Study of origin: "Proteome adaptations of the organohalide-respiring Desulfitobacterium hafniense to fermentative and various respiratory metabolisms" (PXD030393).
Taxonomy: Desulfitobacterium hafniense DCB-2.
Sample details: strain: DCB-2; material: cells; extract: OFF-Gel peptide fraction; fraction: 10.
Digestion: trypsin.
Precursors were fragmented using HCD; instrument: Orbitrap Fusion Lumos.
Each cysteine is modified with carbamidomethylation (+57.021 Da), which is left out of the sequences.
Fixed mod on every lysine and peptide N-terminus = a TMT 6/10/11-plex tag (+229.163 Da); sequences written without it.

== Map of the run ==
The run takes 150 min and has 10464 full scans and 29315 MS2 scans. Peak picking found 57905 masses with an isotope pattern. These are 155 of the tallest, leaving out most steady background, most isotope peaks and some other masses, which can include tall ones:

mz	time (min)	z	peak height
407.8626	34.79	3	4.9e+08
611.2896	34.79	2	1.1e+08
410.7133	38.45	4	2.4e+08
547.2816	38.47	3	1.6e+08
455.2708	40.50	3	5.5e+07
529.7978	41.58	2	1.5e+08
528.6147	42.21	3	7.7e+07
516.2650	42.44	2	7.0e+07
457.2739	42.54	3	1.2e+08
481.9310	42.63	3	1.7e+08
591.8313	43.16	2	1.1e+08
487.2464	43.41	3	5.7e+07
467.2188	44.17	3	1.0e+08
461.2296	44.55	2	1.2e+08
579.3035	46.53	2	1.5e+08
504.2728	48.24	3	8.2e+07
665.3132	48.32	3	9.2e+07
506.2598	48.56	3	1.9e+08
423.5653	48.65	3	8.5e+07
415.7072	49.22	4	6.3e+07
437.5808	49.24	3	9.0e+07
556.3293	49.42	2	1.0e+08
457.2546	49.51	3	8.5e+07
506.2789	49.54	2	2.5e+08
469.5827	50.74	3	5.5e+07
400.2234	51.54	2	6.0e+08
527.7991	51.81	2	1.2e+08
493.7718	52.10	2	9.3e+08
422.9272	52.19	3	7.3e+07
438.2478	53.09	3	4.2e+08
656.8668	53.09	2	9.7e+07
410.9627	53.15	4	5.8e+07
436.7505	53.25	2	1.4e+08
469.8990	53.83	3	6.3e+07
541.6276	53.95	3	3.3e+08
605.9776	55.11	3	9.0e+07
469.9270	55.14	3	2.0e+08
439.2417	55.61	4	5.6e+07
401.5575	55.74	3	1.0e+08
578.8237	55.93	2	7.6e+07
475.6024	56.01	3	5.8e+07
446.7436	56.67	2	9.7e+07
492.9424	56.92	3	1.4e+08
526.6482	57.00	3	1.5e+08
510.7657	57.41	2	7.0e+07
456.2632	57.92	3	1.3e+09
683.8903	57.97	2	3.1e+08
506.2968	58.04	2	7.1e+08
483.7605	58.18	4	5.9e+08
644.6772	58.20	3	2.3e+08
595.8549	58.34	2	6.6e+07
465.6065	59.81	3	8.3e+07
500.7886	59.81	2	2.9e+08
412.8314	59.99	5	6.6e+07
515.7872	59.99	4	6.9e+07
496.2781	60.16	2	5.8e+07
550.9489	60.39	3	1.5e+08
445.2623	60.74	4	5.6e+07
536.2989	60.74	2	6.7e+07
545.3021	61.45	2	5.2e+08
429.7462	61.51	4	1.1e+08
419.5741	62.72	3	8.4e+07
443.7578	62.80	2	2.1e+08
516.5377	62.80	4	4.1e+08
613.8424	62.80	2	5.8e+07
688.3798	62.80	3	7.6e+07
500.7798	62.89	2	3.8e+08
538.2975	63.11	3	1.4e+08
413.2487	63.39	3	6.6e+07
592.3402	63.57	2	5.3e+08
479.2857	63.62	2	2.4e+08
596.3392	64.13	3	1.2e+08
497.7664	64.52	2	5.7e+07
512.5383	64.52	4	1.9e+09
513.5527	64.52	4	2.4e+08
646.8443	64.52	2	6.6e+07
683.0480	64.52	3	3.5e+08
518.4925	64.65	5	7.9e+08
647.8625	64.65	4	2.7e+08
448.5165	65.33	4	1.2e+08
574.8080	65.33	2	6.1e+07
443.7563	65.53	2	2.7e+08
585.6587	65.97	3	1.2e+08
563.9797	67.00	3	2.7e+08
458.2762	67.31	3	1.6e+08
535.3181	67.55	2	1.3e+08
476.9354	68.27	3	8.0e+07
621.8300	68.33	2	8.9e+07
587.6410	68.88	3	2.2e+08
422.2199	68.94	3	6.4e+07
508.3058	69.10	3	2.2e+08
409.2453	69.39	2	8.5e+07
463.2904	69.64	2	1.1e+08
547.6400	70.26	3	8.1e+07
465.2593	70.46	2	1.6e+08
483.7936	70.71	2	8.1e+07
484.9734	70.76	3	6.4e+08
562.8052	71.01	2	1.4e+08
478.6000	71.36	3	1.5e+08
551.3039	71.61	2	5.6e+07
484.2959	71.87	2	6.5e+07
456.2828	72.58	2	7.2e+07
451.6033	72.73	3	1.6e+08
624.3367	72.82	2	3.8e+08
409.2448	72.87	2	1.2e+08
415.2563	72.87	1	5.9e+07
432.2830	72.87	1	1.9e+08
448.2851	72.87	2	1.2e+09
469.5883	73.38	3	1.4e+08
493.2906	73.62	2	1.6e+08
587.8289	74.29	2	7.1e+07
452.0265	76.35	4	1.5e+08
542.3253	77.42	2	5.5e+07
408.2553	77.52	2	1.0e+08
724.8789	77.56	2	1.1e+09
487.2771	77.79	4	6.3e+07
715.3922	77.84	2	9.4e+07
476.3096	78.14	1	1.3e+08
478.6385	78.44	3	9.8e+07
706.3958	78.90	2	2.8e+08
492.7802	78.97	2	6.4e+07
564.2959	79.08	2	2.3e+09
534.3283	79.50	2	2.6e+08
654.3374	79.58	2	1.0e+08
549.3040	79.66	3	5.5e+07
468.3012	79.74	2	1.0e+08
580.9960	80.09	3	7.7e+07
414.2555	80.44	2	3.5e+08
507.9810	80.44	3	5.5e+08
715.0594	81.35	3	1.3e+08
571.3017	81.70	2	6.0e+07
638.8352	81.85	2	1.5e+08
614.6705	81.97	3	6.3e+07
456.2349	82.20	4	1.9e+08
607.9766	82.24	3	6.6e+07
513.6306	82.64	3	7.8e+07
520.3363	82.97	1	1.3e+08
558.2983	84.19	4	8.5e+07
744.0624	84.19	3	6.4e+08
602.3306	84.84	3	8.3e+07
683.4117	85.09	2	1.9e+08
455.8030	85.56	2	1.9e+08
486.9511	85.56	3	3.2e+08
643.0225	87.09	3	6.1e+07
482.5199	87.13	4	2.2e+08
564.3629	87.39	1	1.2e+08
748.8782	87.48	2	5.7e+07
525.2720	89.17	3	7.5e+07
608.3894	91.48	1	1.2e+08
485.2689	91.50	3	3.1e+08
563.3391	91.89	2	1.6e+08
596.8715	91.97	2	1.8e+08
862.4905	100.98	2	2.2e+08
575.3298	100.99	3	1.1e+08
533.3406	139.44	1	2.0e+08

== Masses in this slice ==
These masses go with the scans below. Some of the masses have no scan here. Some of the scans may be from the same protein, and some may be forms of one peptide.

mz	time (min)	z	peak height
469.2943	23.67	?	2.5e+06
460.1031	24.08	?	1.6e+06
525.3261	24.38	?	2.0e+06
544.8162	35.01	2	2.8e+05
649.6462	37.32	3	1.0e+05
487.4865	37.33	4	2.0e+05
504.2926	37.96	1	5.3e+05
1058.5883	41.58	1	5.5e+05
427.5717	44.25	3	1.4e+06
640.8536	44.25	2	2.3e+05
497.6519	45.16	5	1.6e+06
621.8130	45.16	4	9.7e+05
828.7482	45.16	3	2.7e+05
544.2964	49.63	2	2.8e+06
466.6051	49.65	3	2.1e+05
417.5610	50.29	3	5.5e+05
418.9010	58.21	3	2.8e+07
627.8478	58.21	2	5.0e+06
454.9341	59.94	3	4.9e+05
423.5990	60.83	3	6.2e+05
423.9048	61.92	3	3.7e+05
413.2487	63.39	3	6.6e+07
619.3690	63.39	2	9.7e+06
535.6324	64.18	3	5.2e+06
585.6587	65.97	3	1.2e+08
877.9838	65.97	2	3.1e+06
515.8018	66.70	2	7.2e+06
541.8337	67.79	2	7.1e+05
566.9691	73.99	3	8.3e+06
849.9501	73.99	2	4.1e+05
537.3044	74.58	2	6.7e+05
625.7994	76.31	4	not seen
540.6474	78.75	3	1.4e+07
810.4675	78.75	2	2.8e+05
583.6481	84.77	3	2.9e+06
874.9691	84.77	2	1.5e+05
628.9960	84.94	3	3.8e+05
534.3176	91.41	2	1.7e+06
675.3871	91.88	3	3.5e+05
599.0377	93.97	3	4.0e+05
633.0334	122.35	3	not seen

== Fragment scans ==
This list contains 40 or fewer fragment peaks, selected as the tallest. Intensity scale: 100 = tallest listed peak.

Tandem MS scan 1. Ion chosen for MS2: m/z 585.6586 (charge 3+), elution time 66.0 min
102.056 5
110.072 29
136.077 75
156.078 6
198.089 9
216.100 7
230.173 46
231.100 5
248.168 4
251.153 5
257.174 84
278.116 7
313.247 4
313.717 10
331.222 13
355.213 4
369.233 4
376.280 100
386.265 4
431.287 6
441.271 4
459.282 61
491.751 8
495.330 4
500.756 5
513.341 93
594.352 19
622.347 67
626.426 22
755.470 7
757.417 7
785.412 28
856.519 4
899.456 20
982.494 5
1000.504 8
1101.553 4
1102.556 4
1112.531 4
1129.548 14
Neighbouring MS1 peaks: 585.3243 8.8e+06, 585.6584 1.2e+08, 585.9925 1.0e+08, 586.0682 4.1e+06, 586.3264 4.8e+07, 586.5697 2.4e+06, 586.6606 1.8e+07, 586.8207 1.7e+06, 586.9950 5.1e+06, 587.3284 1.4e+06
Matched peaks:
376.280	y1
513.341	y2
257.174	y2^2
626.426	y3
313.717	y3^2
755.470	y4
856.519	y5
331.222	b1
459.282	b2
622.347	b3
785.412	b4
899.456	b5
1000.504	b6
1129.548	b7
495.330	y2-H2O
369.233	y4-H2O^2
441.271	b2-H2O
982.494	b6-H2O
1112.531	b7-NH3
431.287	a2
594.352	a3
757.417	a4
1101.553	a7
198.089	internal NT-H2O
216.100	internal NT
231.100	internal TE
251.153	internal IH
278.116	internal YN
102.056	E immonium
110.072	H immonium
136.077	Y immonium
230.173	whole tag
1102.556	a7 iso1
ID: TQYYNTEIHK, probability 99%
From: Polyamine aminopropyltransferase (speE, B8FZG7)

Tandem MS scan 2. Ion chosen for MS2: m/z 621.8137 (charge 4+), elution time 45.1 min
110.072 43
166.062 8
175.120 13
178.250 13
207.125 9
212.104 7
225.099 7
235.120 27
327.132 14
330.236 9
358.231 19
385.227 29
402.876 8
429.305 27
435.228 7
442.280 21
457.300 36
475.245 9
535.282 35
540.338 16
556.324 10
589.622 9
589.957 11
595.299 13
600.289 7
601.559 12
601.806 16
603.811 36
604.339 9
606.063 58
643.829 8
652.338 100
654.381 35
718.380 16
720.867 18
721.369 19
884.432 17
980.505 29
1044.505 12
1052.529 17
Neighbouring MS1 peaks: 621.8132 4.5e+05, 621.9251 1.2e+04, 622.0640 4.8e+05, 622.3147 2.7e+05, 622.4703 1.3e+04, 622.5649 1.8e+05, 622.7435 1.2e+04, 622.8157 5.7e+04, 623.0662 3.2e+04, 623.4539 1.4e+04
Matched peaks:
175.120	y1
442.280	y4
556.324	y5
385.227	y7^2
535.282	y11^2
603.811	y12^2
402.876	y12^3
652.338	y13^2
435.228	y13^3
720.867	y14^2
589.622	y17^3
358.231	b2
457.300	b3
604.339	b4
718.380	b5
1044.505	b8
1052.529	y11-NH3
595.299	y12-NH3^2
643.829	y13-NH3^2
540.338	b4-CH4SO
654.381	b5-CH4SO
980.505	b8-CH4SO
330.236	a2
429.305	a3
207.125	internal HP-CO
212.104	internal NP
235.120	internal HP
327.132	internal PND
110.072	H immonium
589.957	y17^3 iso1
721.369	y14^2 iso1
ID: GAVM(ox)NPNDHPHGGGEGRNPIGR, probability 99%
From: Large ribosomal subunit protein uL2 (rplB, B8G1W9)

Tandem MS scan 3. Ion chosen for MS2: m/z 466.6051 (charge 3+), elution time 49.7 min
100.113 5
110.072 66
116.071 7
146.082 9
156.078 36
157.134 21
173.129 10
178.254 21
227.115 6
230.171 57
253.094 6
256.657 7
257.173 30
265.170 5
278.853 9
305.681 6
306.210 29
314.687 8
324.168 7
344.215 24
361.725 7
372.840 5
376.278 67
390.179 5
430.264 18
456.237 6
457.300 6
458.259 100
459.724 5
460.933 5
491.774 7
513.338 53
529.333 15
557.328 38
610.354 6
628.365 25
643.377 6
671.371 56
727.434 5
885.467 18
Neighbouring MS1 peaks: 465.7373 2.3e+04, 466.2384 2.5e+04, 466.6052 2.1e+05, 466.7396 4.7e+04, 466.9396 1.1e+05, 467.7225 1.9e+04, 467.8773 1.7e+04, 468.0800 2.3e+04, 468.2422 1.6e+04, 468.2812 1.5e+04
Matched peaks:
376.278	y1
513.338	y2
257.173	y2^2
628.365	y3
314.687	y3^2
727.434	y4
344.215	b1
458.259	b2
557.328	b3
671.371	b4
885.467	b6
610.354	y3-H2O
305.681	y3-H2O^2
430.264	a2
529.333	a3
643.377	a4
460.933	precursor-NH3^3
253.094	internal DH
110.072	H immonium
230.171	whole tag
ID: NNVNVDHK, probability 99%
From: Ferredoxin-like protein (Dhaf_0314, B8G0W2)

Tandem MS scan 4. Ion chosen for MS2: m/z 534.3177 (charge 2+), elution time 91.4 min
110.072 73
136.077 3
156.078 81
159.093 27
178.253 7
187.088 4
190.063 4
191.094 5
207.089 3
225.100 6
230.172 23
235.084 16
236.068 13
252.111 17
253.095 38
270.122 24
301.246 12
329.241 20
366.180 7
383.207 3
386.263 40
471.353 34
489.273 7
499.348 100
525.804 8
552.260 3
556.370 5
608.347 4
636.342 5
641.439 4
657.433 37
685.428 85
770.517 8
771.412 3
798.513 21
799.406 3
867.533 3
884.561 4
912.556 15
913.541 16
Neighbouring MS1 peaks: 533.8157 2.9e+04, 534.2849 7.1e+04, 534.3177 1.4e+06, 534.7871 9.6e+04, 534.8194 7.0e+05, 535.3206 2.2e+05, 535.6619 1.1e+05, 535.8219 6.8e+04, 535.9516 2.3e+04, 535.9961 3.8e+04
Matched peaks:
156.078	y1
270.122	y2
383.207	y3
329.241	b1
386.263	b2
499.348	b3
685.428	b4
798.513	b5
912.556	b6
252.111	y2-H2O
253.095	y2-NH3
366.180	y3-NH3
552.260	y4-NH3
301.246	a1
471.353	a3
657.433	a4
770.517	a5
884.561	a6
525.804	precursor-NH3^2
110.072	H immonium
159.093	W immonium
230.172	whole tag
ID: VGLWINH, probability 99%
From: NAD kinase (nadK, B8FQ43)

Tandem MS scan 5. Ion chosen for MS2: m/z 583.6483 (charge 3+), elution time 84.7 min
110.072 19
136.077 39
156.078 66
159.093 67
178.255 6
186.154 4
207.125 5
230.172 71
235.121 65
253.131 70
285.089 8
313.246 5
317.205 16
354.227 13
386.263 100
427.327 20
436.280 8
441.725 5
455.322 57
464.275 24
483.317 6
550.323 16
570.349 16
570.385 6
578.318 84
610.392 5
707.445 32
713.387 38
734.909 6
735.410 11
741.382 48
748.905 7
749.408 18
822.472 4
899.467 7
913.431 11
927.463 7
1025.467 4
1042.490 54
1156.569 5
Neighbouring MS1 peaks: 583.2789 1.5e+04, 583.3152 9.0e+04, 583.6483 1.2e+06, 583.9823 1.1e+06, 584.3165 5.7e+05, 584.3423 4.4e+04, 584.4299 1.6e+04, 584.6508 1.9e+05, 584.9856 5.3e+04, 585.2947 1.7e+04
Matched peaks:
156.078	y1
253.131	y2
610.392	y3
707.445	y4
354.227	y4^2
822.472	y5
317.205	b1
464.275	b2
578.318	b3
741.382	b4
927.463	b5
1042.490	b6
748.905	b8^2
235.121	y2-H2O
1025.467	b6-NH3
436.280	a2
550.323	a3
713.387	a4
899.467	a5
427.327	internal PK-CO
455.322	internal PK
570.349	internal DPK
110.072	H immonium
136.077	Y immonium
159.093	W immonium
230.172	whole tag
ID: SFNYWDPKPH, probability 99%
From: 4Fe-4S ferredoxin iron-sulfur binding domain protein (Dhaf_0259, B8G0Q8)

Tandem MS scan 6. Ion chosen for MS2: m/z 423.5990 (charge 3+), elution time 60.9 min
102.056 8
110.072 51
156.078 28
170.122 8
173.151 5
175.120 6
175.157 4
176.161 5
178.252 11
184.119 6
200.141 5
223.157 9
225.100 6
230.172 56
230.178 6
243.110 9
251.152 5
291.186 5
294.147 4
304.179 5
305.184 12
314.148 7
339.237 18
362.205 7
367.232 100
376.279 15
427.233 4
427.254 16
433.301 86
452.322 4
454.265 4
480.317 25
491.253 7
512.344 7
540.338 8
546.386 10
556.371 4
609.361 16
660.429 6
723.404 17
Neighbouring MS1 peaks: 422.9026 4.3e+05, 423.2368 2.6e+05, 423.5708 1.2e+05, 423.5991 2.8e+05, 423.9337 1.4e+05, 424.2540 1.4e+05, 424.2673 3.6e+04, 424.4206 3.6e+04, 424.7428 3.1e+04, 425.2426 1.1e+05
Matched peaks:
376.279	y1
433.301	y2
546.386	y3
660.429	y4
367.232	b1
184.119	b1^2
480.317	b2
609.361	b3
305.184	b3^2
723.404	b4
362.205	b4^2
339.237	a1
452.322	a2
102.056	E immonium
110.072	H immonium
230.172	whole tag
ID: HIENIGK, probability 99%
From: Formate--tetrahydrofolate ligase 1 (fhs1, Q251P8)

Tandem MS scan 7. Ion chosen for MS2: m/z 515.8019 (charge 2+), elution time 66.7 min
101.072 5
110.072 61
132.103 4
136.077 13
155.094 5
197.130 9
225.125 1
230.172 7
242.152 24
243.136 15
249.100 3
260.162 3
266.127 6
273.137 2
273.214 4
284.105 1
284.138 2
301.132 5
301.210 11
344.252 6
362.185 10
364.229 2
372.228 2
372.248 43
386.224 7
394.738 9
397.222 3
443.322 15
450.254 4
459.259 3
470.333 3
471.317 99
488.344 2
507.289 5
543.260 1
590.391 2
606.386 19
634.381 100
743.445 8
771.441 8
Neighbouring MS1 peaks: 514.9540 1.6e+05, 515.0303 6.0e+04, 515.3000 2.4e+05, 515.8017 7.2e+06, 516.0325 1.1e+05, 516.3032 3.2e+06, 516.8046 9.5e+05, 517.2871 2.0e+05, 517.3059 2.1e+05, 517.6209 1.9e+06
Matched peaks:
132.103	y1
260.162	y2
397.222	y3
301.210	b1
372.248	b2
471.317	b3
634.381	b4
771.441	b5
386.224	b5^2
450.254	b6^2
242.152	y2-H2O
243.136	y2-NH3
543.260	y4-NH3
273.214	a1
344.252	a2
443.322	a3
606.386	a4
743.445	a5
507.289	precursor-NH3^2
266.127	internal HQ
273.137	internal YH-CO
301.132	internal YH
101.072	Q immonium
110.072	H immonium
136.077	Y immonium
230.172	whole tag
ID: AAVYHQL, probability 99%
From: Glutamine--scyllo-inositol transaminase (Dhaf_4493, B8FWJ6)

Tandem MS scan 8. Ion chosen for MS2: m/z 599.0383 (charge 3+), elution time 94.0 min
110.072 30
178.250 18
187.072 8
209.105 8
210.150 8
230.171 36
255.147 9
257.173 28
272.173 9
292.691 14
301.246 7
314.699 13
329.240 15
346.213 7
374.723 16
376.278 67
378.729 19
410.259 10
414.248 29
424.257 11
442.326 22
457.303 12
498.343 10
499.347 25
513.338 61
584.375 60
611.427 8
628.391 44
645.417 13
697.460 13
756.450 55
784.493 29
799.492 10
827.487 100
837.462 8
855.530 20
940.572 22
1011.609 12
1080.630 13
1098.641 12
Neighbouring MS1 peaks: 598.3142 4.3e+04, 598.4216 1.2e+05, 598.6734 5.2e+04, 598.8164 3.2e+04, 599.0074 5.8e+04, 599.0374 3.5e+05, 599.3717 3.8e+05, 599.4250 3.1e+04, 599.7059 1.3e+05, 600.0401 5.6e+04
Matched peaks:
376.278	y1
513.338	y2
257.173	y2^2
584.375	y3
292.691	y3^2
697.460	y4
784.493	y5
855.530	y6
329.240	b1
442.326	b2
499.347	b3
628.391	b4
756.450	b5
827.487	b6
940.572	b7
1011.609	b8
1098.641	b9
1080.630	b9-H2O
301.246	a1
799.492	a6
187.072	internal GE
209.105	internal AH
110.072	H immonium
230.171	whole tag
ID: VLGEQALASIAHK, probability 99%
From: Tetraprenyl-beta-curcumene synthase (Dhaf_3343, B8G2L1)

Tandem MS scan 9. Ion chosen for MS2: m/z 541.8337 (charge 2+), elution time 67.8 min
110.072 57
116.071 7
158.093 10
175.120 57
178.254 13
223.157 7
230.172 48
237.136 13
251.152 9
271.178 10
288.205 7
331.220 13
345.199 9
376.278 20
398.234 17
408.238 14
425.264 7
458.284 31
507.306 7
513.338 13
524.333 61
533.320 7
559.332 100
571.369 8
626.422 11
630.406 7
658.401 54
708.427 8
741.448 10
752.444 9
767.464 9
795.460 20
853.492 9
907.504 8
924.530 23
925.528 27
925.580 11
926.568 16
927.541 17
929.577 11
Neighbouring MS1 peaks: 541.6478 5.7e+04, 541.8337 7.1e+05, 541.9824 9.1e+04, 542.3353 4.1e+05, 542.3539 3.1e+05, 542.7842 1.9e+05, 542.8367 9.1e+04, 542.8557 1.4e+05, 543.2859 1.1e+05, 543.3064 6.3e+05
Matched peaks:
175.120	y1
288.205	y2
425.264	y3
524.333	y4
752.444	y6
331.220	b1
559.332	b3
658.401	b4
795.460	b5
398.234	b5^2
158.093	y1-NH3
271.178	y2-NH3
408.238	y3-NH3
507.306	y4-NH3
630.406	a4
767.464	a5
533.320	precursor-NH3^2
223.157	internal HI-CO
237.136	internal VH
251.152	internal HI
110.072	H immonium
230.172	whole tag
ID: TLDVHIR, probability 98%
From: Stage 0 sporulation protein A homolog (Dhaf_2193, B8FSL6)

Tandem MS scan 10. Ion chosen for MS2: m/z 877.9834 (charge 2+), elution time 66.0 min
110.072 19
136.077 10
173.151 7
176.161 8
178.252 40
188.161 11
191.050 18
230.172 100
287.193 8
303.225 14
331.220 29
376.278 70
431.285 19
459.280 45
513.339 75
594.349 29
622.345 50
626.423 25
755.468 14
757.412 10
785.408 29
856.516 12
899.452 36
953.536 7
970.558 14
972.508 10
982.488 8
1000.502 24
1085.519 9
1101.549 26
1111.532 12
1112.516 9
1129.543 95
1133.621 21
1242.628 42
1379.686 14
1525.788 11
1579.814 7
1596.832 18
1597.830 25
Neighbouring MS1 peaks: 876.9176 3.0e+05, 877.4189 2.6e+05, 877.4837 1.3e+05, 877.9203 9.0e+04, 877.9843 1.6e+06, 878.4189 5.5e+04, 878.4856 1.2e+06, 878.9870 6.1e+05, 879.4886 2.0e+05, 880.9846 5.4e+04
Same neutral mass as scan 1, at another charge and at about the same time. The peaks in common include scan 1's b5, b6, b7, y1, y2, y3, y4 and y5.
Matched peaks:
376.278	y1
513.339	y2
626.423	y3
755.468	y4
856.516	y5
970.558	y6
1133.621	y7
331.220	b1
459.280	b2
622.345	b3
785.408	b4
899.452	b5
1000.502	b6
1129.543	b7
1242.628	b8
1379.686	b9
953.536	y6-NH3
982.488	b6-H2O
1111.532	b7-H2O
1112.516	b7-NH3
303.225	a1
431.285	a2
594.349	a3
757.412	a4
972.508	a6
1101.549	a7
110.072	H immonium
136.077	Y immonium
230.172	whole tag
ID: TQYYNTEIHK, probability 99%
From: Polyamine aminopropyltransferase (speE, B8FZG7)

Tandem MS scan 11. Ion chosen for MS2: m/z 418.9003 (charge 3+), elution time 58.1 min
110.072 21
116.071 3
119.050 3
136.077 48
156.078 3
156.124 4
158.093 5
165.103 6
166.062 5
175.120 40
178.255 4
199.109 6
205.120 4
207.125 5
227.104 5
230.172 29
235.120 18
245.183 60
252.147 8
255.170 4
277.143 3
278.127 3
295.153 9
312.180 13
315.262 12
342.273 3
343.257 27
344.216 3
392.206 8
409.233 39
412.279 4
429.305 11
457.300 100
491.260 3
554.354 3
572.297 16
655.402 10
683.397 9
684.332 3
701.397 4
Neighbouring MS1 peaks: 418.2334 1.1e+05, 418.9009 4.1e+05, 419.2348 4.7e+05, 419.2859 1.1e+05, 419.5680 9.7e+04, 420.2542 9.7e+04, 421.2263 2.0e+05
Matched peaks:
175.120	y1
312.180	y2
409.233	y3
205.120	y3^2
572.297	y4
343.257	b1
457.300	b2
554.354	b3
683.397	b4
158.093	y1-NH3
295.153	y2-NH3
392.206	y3-NH3
315.262	a1
429.305	a2
655.402	a4
199.109	internal PE-CO
207.125	internal PH-CO
227.104	internal PE
235.120	internal PH
110.072	H immonium
136.077	Y immonium
230.172	whole tag
ID: INPEYPHR, probability 99%
From: 4Fe-4S ferredoxin iron-sulfur binding domain protein (Dhaf_0259, B8G0Q8)

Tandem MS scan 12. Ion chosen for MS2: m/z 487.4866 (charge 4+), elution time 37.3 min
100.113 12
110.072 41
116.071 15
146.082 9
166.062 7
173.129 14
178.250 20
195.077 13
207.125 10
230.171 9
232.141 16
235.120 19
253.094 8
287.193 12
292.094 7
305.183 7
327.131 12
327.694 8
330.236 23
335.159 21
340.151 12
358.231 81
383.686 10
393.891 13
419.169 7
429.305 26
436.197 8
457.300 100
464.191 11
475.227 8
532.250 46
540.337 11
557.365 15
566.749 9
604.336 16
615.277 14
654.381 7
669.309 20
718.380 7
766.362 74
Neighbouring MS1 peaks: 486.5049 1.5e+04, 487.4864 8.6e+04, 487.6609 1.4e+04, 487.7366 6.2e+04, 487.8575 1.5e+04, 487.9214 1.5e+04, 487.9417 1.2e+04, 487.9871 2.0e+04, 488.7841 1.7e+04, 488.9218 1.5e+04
Relative to scan 2, the neutral mass is about 537.31 Da lighter. The peaks in common include that scan's b2, b3, b4 and b5. Moved by the same mass, divided by the ion's charge: that scan's y12^2 to 335.159 (y7^2 here), y13^2 to 383.686 (y8^2 here).
Matched peaks:
232.141	y2
475.227	y5
532.250	y6
669.309	y7
335.159	y7^2
766.362	y8
383.686	y8^2
340.151	y10^3
566.749	y11^2
615.277	y12^2
287.193	b1
358.231	b2
457.300	b3
604.336	b4
718.380	b5
540.337	b4-CH4SO
654.381	b5-CH4SO
330.236	a2
429.305	a3
207.125	internal HP-CO
235.120	internal HP
253.094	internal DH
327.131	internal PND
464.191	internal PNDH
110.072	H immonium
230.171	whole tag
ID: GAVM(ox)NPNDHPHGGGEGR, probability 99%
From: Large ribosomal subunit protein uL2 (rplB, B8G1W9)

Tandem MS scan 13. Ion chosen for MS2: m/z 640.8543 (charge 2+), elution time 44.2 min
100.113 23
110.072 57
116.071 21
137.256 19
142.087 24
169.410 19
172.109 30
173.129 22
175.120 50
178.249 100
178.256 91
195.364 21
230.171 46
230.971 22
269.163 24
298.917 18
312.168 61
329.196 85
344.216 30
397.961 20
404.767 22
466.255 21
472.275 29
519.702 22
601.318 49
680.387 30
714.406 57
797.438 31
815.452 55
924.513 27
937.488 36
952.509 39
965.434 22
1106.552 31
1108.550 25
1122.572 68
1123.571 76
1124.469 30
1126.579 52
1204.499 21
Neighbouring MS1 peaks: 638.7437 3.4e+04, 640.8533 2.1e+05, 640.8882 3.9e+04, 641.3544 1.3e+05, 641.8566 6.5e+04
Matched peaks:
175.120	y1
329.196	y3
466.255	y4
680.387	y6
937.488	y8
344.216	b1
472.275	b2
601.318	b3
714.406	b4
815.452	b5
952.509	b6
312.168	y3-NH3
797.438	b5-H2O
924.513	a6
110.072	H immonium
230.171	whole tag
ID: NQELTHPGR, probability 99%
From: Phenylalanine--tRNA ligase beta subunit (pheT, B8G0L9)

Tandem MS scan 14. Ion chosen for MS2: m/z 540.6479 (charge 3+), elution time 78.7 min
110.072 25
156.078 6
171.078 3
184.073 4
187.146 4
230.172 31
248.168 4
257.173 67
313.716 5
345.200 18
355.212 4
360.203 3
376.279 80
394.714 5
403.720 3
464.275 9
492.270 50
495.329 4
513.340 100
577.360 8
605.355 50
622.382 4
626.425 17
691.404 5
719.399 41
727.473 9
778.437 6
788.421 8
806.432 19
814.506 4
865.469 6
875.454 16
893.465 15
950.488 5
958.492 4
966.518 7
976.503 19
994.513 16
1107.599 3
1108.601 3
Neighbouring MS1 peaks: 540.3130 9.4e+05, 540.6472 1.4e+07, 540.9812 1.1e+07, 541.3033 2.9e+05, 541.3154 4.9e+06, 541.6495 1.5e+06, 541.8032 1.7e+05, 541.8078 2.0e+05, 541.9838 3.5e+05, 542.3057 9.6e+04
Matched peaks:
376.279	y1
513.340	y2
257.173	y2^2
626.425	y3
313.716	y3^2
727.473	y4
814.506	y5
345.200	b1
492.270	b2
605.355	b3
719.399	b4
806.432	b5
893.465	b6
994.513	b7
1107.599	b8
495.329	y2-H2O
788.421	b5-H2O
875.454	b6-H2O
976.503	b7-H2O
464.275	a2
577.360	a3
691.404	a4
778.437	a5
865.469	a6
966.518	a7
110.072	H immonium
230.172	whole tag
1108.601	b8 iso1
ID: DFLNSSTIHK, probability 99%
From: DUF4116 domain-containing protein (Dhaf_2043, B8FRU2)

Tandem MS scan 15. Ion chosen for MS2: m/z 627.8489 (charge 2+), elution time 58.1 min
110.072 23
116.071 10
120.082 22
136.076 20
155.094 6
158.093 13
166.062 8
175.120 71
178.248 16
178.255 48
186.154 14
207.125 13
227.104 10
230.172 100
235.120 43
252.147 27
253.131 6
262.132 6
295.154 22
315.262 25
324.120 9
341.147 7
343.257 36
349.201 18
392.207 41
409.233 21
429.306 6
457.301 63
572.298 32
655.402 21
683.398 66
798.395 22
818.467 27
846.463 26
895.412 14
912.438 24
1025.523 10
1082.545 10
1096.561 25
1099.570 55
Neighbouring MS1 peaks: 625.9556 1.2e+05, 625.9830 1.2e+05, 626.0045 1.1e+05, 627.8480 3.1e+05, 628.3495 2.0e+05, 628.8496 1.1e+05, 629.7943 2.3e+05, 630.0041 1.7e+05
The same neutral mass as scan 11, in a different charge state and at about the same time. Shared peaks include that scan's b1, b2, b4, y1, y3 and y4.
Matched peaks:
175.120	y1
409.233	y3
572.298	y4
798.395	y6
912.438	y7
343.257	b1
457.301	b2
683.398	b4
846.463	b5
158.093	y1-NH3
295.154	y2-NH3
392.207	y3-NH3
895.412	y7-NH3
315.262	a1
429.306	a2
655.402	a4
818.467	a5
207.125	internal PH-CO
227.104	internal PE
235.120	internal PH
341.147	internal NPE
110.072	H immonium
136.076	Y immonium
230.172	whole tag
ID: INPEYPHR, probability 98%
From: 4Fe-4S ferredoxin iron-sulfur binding domain protein (Dhaf_0259, B8G0Q8)

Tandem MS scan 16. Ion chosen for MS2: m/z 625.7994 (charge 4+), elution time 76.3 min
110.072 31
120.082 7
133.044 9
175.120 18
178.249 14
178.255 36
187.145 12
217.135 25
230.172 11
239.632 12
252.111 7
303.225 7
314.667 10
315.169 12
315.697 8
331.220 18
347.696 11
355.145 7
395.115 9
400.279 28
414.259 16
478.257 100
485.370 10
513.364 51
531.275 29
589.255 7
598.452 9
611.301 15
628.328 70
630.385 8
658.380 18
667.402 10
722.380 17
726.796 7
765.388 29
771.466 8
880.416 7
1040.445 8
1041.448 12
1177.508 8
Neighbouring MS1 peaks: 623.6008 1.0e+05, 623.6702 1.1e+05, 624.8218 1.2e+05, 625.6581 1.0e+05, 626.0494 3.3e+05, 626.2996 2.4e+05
Matched peaks:
175.120	y1
531.275	y4
628.328	y5
314.667	y5^2
765.388	y6
880.416	y7
1040.445	y8
1177.508	y9
589.255	y9^2
331.220	b1
478.257	b2
722.380	b4
611.301	y5-NH3
414.259	b2-CH4SO
658.380	b4-CH4SO
771.466	b5-CH4SO
303.225	a1
252.111	internal NH
355.145	internal PPC
110.072	H immonium
120.082	F immonium
133.044	C(cam) immonium
230.172	whole tag
ID: TM(ox)PFLTLCNHCDHPPCVR, probability 99%
From: 4Fe-4S ferredoxin iron-sulfur binding domain protein (Dhaf_0259, B8G0Q8)

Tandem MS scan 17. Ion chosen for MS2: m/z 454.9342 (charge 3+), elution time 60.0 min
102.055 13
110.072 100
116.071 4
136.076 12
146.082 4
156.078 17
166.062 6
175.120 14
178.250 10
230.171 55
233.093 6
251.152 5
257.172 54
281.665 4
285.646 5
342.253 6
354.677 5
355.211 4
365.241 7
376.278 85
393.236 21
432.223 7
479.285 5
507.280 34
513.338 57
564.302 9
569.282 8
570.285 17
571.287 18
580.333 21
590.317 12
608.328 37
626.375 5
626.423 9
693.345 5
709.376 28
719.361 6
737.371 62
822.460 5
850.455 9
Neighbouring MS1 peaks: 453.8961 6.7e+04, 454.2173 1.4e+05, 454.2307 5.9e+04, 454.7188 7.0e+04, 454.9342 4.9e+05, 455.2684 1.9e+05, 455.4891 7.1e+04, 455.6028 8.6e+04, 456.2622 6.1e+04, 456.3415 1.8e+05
Against scan 10, the neutral mass is about 392.17 Da lighter. Recurring here: that scan's y1, y2 and y3. Shifted by that mass: scan 10's b4 to 393.236 (b1 here), b5 to 507.280 (b2 here), b6 to 608.328 (b3 here), b7 to 737.371 (b4 here), b8 to 850.455 (b5 here).
Matched peaks:
376.278	y1
513.338	y2
257.172	y2^2
626.423	y3
393.236	b1
507.280	b2
608.328	b3
737.371	b4
850.455	b5
590.317	b3-H2O
719.361	b4-H2O
365.241	a1
479.285	a2
580.333	a3
709.376	a4
822.460	a5
251.152	internal IH
102.055	E immonium
110.072	H immonium
136.076	Y immonium
230.171	whole tag
ID: YNTEIHK, probability 99%
From: Polyamine aminopropyltransferase (speE, B8FZG7)

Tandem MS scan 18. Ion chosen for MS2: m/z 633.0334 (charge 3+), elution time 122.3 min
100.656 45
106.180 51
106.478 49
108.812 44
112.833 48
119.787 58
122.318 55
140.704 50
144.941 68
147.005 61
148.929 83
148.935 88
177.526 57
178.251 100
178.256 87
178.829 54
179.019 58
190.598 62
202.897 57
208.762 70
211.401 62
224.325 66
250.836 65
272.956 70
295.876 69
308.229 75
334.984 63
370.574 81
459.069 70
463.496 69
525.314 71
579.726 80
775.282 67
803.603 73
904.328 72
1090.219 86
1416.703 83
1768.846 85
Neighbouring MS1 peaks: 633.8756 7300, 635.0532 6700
Matched peaks: no assignments
ID: not identified

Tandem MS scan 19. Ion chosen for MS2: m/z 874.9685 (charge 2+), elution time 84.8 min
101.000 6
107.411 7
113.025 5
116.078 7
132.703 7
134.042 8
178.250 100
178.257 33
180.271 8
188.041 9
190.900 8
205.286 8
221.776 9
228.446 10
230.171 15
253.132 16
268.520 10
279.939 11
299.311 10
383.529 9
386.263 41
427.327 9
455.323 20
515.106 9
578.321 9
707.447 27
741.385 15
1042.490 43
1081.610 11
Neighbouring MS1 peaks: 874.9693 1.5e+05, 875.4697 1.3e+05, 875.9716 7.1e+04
The same neutral mass as scan 5, at another charge and at about the same time. Shared peaks include scan 5's b3, b4, b6, y2 and y4.
Matched peaks:
253.132	y2
707.447	y4
578.321	b3
741.385	b4
1042.490	b6
230.171	whole tag
ID: SFNYWDPKPH, probability 75%
From: 4Fe-4S ferredoxin iron-sulfur binding domain protein (Dhaf_0259, B8G0Q8), if the peptide is right

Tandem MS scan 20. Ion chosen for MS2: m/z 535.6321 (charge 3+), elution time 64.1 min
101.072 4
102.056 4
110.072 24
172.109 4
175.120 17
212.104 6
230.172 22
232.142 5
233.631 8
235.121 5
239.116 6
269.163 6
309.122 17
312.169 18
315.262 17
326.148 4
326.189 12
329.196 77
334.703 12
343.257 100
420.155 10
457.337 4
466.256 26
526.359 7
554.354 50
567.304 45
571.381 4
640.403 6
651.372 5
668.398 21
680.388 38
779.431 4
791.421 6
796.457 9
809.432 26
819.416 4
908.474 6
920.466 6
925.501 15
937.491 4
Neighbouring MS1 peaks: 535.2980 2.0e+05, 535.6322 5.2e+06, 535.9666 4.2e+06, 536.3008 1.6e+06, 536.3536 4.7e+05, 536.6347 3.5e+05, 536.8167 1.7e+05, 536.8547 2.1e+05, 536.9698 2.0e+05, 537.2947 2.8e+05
Against scan 13, the neutral mass is about 324.18 Da heavier. Recurring here: that scan's y1, y3, y4, y6 and y8. Moved by the same mass: scan 13's b1 to 668.398 (b4 here), b2 to 796.457 (b5 here), b3 to 925.501 (b6 here).
Matched peaks:
175.120	y1
232.142	y2
329.196	y3
466.256	y4
233.631	y4^2
567.304	y5
680.388	y6
809.432	y7
937.491	y8
343.257	b1
554.354	b3
668.398	b4
796.457	b5
925.501	b6
312.169	y3-NH3
791.421	y7-H2O
920.466	y8-NH3
651.372	b4-NH3
779.431	b5-NH3
908.474	b6-NH3
315.262	a1
526.359	a3
640.403	a4
212.104	internal PN
235.121	internal HP
239.116	internal TH
326.148	internal PNN
101.072	Q immonium
102.056	E immonium
110.072	H immonium
230.172	whole tag
ID: LPNNQELTHPGR, probability 99%
From: Phenylalanine--tRNA ligase beta subunit (pheT, B8G0L9)

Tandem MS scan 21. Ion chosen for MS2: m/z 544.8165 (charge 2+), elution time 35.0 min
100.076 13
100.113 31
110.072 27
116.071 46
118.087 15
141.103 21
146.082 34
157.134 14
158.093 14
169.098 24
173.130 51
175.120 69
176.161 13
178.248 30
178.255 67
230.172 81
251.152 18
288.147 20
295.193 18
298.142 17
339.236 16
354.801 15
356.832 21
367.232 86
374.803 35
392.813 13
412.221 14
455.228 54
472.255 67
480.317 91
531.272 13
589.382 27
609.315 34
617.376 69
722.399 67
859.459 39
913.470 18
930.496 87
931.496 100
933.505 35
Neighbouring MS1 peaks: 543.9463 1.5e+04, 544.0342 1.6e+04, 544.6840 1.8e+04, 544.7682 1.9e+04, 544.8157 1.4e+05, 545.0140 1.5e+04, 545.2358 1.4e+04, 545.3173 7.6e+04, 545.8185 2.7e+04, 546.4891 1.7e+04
Matched peaks:
175.120	y1
472.255	y4
609.315	y5
722.399	y6
367.232	b1
480.317	b2
617.376	b3
158.093	y1-NH3
455.228	y4-NH3
339.236	a1
589.382	a3
141.103	internal PA-CO
169.098	internal PA
251.152	internal LH
298.142	internal PAE
110.072	H immonium
230.172	whole tag
ID: HLHPAER, probability 95%
From: Tetraprenyl-beta-curcumene synthase (Dhaf_3343, B8G2L1)

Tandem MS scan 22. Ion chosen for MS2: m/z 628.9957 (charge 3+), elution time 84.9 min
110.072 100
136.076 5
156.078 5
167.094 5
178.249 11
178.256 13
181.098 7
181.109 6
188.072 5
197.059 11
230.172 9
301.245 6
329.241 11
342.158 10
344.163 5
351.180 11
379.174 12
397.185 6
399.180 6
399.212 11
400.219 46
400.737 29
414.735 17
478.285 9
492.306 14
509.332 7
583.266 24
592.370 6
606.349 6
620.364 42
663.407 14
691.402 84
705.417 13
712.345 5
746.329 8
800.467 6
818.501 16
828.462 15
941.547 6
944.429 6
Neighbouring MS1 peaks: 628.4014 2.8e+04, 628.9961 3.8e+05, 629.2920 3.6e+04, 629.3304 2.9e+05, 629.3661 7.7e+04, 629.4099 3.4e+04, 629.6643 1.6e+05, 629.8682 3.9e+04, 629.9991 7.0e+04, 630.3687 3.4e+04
Matched peaks:
342.158	y2
399.180	y3
583.266	y5
746.329	y6
944.429	y8
329.241	b1
492.306	b2
620.364	b3
691.402	b4
828.462	b5
414.735	b5^2
941.547	b6
301.245	a1
592.370	a3
663.407	a4
800.467	a5
379.174	internal PSGH
110.072	H immonium
136.076	Y immonium
230.172	whole tag
ID: VYQAHIPTYPSGHW, probability 99%
From: Polyamine aminopropyltransferase (speE, B8FZG7)

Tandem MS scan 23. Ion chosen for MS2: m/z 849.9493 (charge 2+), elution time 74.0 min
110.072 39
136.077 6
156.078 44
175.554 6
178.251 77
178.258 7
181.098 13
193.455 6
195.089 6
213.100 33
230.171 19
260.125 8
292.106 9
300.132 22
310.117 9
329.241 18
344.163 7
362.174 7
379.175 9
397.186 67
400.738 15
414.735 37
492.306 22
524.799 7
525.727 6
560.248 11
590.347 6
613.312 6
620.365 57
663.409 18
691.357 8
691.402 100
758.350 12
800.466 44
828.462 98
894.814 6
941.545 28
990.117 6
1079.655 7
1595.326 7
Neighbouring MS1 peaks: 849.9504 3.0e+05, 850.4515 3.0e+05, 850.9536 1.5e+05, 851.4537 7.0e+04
Compared with scan 22, this peptide measures about 186.08 Da lighter. Shared peaks include scan 22's b1, b2, b3, b4, b5 and b6. Moved by the same mass: that scan's y2 to 156.078 (y1 here), y3 to 213.100 (y2 here), y5 to 397.186 (y4 here), y6 to 560.248 (y5 here), y8 to 758.350 (y7 here).
Matched peaks:
156.078	y1
213.100	y2
300.132	y3
397.186	y4
560.248	y5
758.350	y7
329.241	b1
492.306	b2
620.365	b3
691.402	b4
828.462	b5
941.545	b6
195.089	y2-H2O
379.175	y4-H2O
663.409	a4
800.466	a5
344.163	internal PTY-H2O
362.174	internal PTY
110.072	H immonium
136.077	Y immonium
230.171	whole tag
ID: VYQAHIPTYPSGH, probability 99%
From: Polyamine aminopropyltransferase (speE, B8FZG7)

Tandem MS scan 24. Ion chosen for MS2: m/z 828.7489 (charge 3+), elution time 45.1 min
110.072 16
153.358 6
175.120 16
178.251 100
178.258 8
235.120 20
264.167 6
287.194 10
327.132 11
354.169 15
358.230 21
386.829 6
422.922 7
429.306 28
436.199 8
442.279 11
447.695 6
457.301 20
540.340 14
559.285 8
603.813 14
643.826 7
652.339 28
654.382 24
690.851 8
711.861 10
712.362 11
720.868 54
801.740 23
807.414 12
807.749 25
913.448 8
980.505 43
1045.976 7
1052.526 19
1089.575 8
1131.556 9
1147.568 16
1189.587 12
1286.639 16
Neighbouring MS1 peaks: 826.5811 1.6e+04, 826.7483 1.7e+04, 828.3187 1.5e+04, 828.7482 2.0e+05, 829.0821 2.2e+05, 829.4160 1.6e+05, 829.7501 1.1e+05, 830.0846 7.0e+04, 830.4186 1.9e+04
Same neutral mass as scan 2, at another charge and at about the same time. The peaks in common include scan 2's b2, b3, y1, y4, y12^2, y13^2 and y14^2.
Matched peaks:
175.120	y1
442.279	y4
603.813	y12^2
652.339	y13^2
720.868	y14^2
287.194	b1
358.230	b2
457.301	b3
1052.526	y11-NH3
1189.587	y12-NH3
1286.639	y13-NH3
643.826	y13-NH3^2
711.861	y14-H2O^2
712.362	y14-NH3^2
540.340	b4-CH4SO
654.382	b5-CH4SO
980.505	b8-CH4SO
429.306	a3
807.414	precursor-CH4SO^3
235.120	internal HP
327.132	internal PND
110.072	H immonium
807.749	precursor-CH4SO^3 iso1
ID: GAVM(ox)NPNDHPHGGGEGRNPIGR, probability 90%
From: Large ribosomal subunit protein uL2 (rplB, B8G1W9)

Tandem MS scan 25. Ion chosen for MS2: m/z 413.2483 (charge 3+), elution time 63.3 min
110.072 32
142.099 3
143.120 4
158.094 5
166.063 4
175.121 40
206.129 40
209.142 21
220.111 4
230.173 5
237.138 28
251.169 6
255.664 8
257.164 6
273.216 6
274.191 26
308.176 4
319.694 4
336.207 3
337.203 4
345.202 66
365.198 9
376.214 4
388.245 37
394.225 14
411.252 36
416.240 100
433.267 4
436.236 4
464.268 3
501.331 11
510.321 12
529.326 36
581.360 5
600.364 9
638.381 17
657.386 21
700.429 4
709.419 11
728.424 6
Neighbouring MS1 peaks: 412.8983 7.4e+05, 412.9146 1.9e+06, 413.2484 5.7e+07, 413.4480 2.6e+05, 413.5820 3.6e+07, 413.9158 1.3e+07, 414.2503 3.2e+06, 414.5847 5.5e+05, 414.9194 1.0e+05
Matched peaks:
175.121	y1
274.191	y2
411.252	y3
206.129	y3^2
510.321	y4
255.664	y4^2
581.360	y5
638.381	y6
319.694	y6^2
709.419	y7
345.202	b1
416.240	b2
529.326	b3
600.364	b4
657.386	b5
728.424	b6
158.094	y1-NH3
257.164	y2-NH3
394.225	y3-NH3
388.245	a2
501.331	a3
700.429	a6
209.142	internal VH-CO
237.138	internal VH
308.176	internal AVH
336.207	internal VHV
365.198	internal GAVH
110.072	H immonium
230.173	whole tag
ID: DAIAGAVHVR, probability 99%
From: Phenylalanine--tRNA ligase beta subunit (pheT, B8G0L9)

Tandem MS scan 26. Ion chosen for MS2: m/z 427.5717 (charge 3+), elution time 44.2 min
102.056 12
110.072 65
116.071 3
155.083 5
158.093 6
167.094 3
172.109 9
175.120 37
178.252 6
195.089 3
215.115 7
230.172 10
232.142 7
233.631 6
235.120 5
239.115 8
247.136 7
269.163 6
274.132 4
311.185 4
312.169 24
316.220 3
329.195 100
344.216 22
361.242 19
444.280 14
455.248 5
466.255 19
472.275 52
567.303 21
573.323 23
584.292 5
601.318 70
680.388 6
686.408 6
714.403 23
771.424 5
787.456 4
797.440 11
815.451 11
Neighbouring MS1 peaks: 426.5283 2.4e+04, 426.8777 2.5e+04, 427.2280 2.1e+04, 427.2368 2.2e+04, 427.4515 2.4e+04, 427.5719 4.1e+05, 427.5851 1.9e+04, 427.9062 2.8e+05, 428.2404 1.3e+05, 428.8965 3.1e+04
Same neutral mass as scan 13, at another charge and at about the same time. The peaks in common include that scan's b2, b3, b4, b5, y1, y3, y4 and y6.
Matched peaks:
175.120	y1
232.142	y2
329.195	y3
466.255	y4
233.631	y4^2
567.303	y5
680.388	y6
344.216	b1
472.275	b2
601.318	b3
714.403	b4
815.451	b5
158.093	y1-NH3
215.115	y2-NH3
311.185	y3-H2O
312.169	y3-NH3
455.248	b2-NH3
584.292	b3-NH3
797.440	b5-H2O
316.220	a1
444.280	a2
573.323	a3
686.408	a4
787.456	a5
155.083	internal PG
235.120	internal HP
239.115	internal TH
102.056	E immonium
110.072	H immonium
230.172	whole tag
ID: NQELTHPGR, probability 99%
From: Phenylalanine--tRNA ligase beta subunit (pheT, B8G0L9)

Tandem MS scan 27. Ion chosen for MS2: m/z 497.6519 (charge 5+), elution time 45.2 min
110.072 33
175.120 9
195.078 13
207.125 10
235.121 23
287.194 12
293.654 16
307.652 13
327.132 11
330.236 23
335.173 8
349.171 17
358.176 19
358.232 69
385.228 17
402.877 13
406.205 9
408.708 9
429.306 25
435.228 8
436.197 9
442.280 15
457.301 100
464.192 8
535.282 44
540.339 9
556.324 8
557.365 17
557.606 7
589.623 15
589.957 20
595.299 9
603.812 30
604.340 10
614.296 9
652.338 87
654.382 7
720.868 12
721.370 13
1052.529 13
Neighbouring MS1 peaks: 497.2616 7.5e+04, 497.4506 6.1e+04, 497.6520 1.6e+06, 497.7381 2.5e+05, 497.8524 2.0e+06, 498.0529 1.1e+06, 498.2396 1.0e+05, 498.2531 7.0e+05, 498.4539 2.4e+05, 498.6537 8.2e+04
The same neutral mass as scan 24, in a different charge state and at about the same time. Shared peaks include that scan's b1, b2, b3, y1, y4, y12^2, y13^2 and y14^2.
Matched peaks:
175.120	y1
442.280	y4
556.324	y5
385.228	y7^2
535.282	y11^2
603.812	y12^2
402.877	y12^3
652.338	y13^2
435.228	y13^3
720.868	y14^2
589.623	y17^3
287.194	b1
358.232	b2
457.301	b3
604.340	b4
1052.529	y11-NH3
595.299	y12-NH3^2
540.339	b4-CH4SO
654.382	b5-CH4SO
330.236	a2
429.306	a3
207.125	internal HP-CO
235.121	internal HP
327.132	internal PND
464.192	internal PNDH
110.072	H immonium
589.957	y17^3 iso1
721.370	y14^2 iso1
ID: GAVM(ox)NPNDHPHGGGEGRNPIGR, probability 99%
From: Large ribosomal subunit protein uL2 (rplB, B8G1W9)

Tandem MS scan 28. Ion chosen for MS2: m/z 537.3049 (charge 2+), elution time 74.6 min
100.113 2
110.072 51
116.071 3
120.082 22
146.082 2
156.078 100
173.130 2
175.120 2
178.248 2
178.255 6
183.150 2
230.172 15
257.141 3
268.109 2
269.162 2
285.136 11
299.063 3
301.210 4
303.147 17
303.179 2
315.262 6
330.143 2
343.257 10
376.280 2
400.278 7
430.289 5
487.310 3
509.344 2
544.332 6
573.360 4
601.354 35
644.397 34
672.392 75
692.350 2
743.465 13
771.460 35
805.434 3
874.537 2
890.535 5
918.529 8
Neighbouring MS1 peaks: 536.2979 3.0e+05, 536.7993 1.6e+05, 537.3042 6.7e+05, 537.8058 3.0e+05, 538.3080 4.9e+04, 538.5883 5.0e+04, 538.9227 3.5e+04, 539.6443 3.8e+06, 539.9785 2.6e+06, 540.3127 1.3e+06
Matched peaks:
156.078	y1
303.147	y2
343.257	b1
430.289	b2
487.310	b3
544.332	b4
601.354	b5
672.392	b6
771.460	b7
918.529	b8
285.136	y2-H2O
315.262	a1
573.360	a5
644.397	a6
743.465	a7
890.535	a8
110.072	H immonium
120.082	F immonium
230.172	whole tag
ID: LSGGGAVFH, probability 99%
From: lipoate--protein ligase (Dhaf_2894, B8FYJ4)

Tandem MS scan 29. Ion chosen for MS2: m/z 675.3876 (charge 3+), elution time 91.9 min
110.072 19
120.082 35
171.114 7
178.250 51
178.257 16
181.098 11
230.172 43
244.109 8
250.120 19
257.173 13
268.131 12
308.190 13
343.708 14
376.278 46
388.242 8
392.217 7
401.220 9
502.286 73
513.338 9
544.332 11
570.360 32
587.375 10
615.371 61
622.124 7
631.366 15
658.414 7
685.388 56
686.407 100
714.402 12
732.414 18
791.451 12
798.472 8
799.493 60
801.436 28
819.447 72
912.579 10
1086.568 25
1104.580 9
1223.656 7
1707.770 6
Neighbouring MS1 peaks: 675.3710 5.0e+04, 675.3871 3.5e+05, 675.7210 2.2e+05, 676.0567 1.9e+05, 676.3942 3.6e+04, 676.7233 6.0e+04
Matched peaks: no assignments
ID: unidentified

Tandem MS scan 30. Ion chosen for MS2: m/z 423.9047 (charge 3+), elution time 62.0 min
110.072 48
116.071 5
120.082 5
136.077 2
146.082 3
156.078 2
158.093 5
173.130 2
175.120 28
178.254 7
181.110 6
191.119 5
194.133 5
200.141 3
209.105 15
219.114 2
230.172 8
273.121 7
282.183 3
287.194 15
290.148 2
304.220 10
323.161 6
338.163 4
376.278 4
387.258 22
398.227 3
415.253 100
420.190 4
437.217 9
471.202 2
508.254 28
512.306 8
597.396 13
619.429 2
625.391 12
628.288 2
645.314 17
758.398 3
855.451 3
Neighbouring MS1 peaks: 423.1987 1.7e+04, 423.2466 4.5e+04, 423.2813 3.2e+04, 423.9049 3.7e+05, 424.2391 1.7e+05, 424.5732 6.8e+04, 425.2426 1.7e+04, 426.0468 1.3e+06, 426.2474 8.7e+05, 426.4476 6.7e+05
Matched peaks:
175.120	y1
290.148	y2
437.217	y3
219.114	y3^2
508.254	y4
645.314	y5
323.161	y5^2
758.398	y6
855.451	y7
287.194	b1
415.253	b2
512.306	b3
625.391	b4
158.093	y1-NH3
273.121	y2-NH3
420.190	y3-NH3
628.288	y5-NH3
398.227	b2-NH3
387.258	a2
597.396	a4
181.110	internal HA-CO
209.105	internal HA
471.202	internal HAFD
110.072	H immonium
120.082	F immonium
230.172	whole tag
ID: GQPLHAFDR, probability 99%
From: Phenylalanine--tRNA ligase beta subunit (pheT, B8G0L9)

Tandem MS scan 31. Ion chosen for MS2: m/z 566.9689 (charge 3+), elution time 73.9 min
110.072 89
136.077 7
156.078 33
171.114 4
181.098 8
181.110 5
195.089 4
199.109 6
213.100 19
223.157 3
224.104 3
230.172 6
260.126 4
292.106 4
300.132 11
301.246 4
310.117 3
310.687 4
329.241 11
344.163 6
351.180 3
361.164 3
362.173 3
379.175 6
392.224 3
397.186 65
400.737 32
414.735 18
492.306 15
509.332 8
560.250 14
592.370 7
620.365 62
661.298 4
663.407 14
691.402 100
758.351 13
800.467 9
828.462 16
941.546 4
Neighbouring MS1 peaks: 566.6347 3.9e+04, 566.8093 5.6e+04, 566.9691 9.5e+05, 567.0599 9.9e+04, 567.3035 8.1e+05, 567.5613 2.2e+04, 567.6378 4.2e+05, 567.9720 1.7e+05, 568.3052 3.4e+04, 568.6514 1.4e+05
Same neutral mass as scan 23, at another charge and at about the same time. Shared peaks include scan 23's b5, b6, y1, y2, y3, y4, y5 and y7.
Matched peaks:
156.078	y1
213.100	y2
300.132	y3
397.186	y4
560.250	y5
661.298	y6
758.351	y7
329.241	b1
492.306	b2
620.365	b3
691.402	b4
828.462	b5
414.735	b5^2
941.546	b6
195.089	y2-H2O
379.175	y4-H2O
301.246	a1
592.370	a3
663.407	a4
800.467	a5
171.114	internal PT-CO
181.098	internal PT-H2O
199.109	internal PT
344.163	internal PTY-H2O
362.173	internal PTY
110.072	H immonium
136.077	Y immonium
230.172	whole tag
ID: VYQAHIPTYPSGH, probability 99%
From: Polyamine aminopropyltransferase (speE, B8FZG7)

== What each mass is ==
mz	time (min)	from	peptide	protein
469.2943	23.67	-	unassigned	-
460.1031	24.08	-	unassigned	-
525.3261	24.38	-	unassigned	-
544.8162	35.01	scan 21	HLHPAER	Tetraprenyl-beta-curcumene synthase (B8G2L1)
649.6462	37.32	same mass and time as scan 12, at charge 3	GAVM(ox)NPNDHPHGGGEGR	rplB
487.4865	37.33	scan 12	GAVM(ox)NPNDHPHGGGEGR	rplB
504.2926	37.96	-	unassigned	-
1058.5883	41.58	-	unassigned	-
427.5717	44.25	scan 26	NQELTHPGR	pheT
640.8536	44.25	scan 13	NQELTHPGR	pheT
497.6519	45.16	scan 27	GAVM(ox)NPNDHPHGGGEGRNPIGR	rplB
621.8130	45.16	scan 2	GAVM(ox)NPNDHPHGGGEGRNPIGR	rplB
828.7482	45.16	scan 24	GAVM(ox)NPNDHPHGGGEGRNPIGR	rplB
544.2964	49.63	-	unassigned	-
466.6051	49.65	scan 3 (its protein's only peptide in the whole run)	NNVNVDHK	Ferredoxin-like protein (B8G0W2) (rests on one peptide)
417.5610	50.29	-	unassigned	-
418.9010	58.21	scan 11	INPEYPHR	4Fe-4S ferredoxin iron-sulfur binding domain protein (B8G0Q8)
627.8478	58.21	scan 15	INPEYPHR	4Fe-4S ferredoxin iron-sulfur binding domain protein (B8G0Q8)
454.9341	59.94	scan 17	YNTEIHK	speE
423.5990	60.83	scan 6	HIENIGK	fhs1
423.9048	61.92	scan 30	GQPLHAFDR	pheT
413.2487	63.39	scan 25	DAIAGAVHVR	pheT
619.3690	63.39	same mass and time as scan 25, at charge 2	DAIAGAVHVR	pheT
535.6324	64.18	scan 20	LPNNQELTHPGR	pheT
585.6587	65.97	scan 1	TQYYNTEIHK	speE
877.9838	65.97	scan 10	TQYYNTEIHK	speE
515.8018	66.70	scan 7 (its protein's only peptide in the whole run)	AAVYHQL	Glutamine--scyllo-inositol transaminase (B8FWJ6) (rests on one peptide)
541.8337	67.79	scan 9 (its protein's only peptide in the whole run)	TLDVHIR	Stage 0 sporulation protein A homolog (B8FSL6) (rests on one peptide)
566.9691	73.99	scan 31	VYQAHIPTYPSGH	speE
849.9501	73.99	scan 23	VYQAHIPTYPSGH	speE
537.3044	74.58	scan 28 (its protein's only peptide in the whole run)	LSGGGAVFH	lipoate--protein ligase (B8FYJ4) (rests on one peptide)
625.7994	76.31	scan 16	TM(ox)PFLTLCNHCDHPPCVR	4Fe-4S ferredoxin iron-sulfur binding domain protein (B8G0Q8)
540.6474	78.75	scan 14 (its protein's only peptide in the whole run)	DFLNSSTIHK	DUF4116 domain-containing protein (B8FRU2) (rests on one peptide)
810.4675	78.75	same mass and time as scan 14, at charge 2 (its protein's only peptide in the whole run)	DFLNSSTIHK	DUF4116 domain-containing protein (B8FRU2) (rests on one peptide)
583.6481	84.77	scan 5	SFNYWDPKPH	4Fe-4S ferredoxin iron-sulfur binding domain protein (B8G0Q8)
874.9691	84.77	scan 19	SFNYWDPKPH (uncertain)	4Fe-4S ferredoxin iron-sulfur binding domain protein (B8G0Q8), if the peptide is right
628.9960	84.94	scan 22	VYQAHIPTYPSGHW	speE
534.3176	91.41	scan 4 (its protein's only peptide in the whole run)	VGLWINH	nadK (rests on one peptide)
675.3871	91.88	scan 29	unassigned	-
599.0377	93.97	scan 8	VLGEQALASIAHK	Tetraprenyl-beta-curcumene synthase (B8G2L1)
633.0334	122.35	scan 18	unassigned	-

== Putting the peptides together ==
- Scans 1, 10, 17, 22, 23 and 31: 4 peptides of Polyamine aminopropyltransferase (speE, B8FZG7). These scans cover residues 217-230 and 257-266 of its 284 residues.
- Scans 2, 12, 24 and 27: 2 peptides of Large ribosomal subunit protein uL2 (rplB, B8G1W9). These scans cover residues 222-243 of its 276 residues.
- Scans 5, 11, 15 and 16: 3 peptides of 4Fe-4S ferredoxin iron-sulfur binding domain protein (Dhaf_0259, B8G0Q8). These scans cover residues 114-131, 169-178 and 182-189 of its 264 residues. Scan 19 may belong here too.
- Scans 8 and 21: 2 peptides of Tetraprenyl-beta-curcumene synthase (Dhaf_3343, B8G2L1). These scans cover residues 42-54 and 176-182 of its 354 residues.
- Scans 13, 20, 25, 26 and 30: 4 peptides of Phenylalanine--tRNA ligase beta subunit (pheT, B8G0L9). These scans cover residues 269-287 and 642-653 of its 801 residues.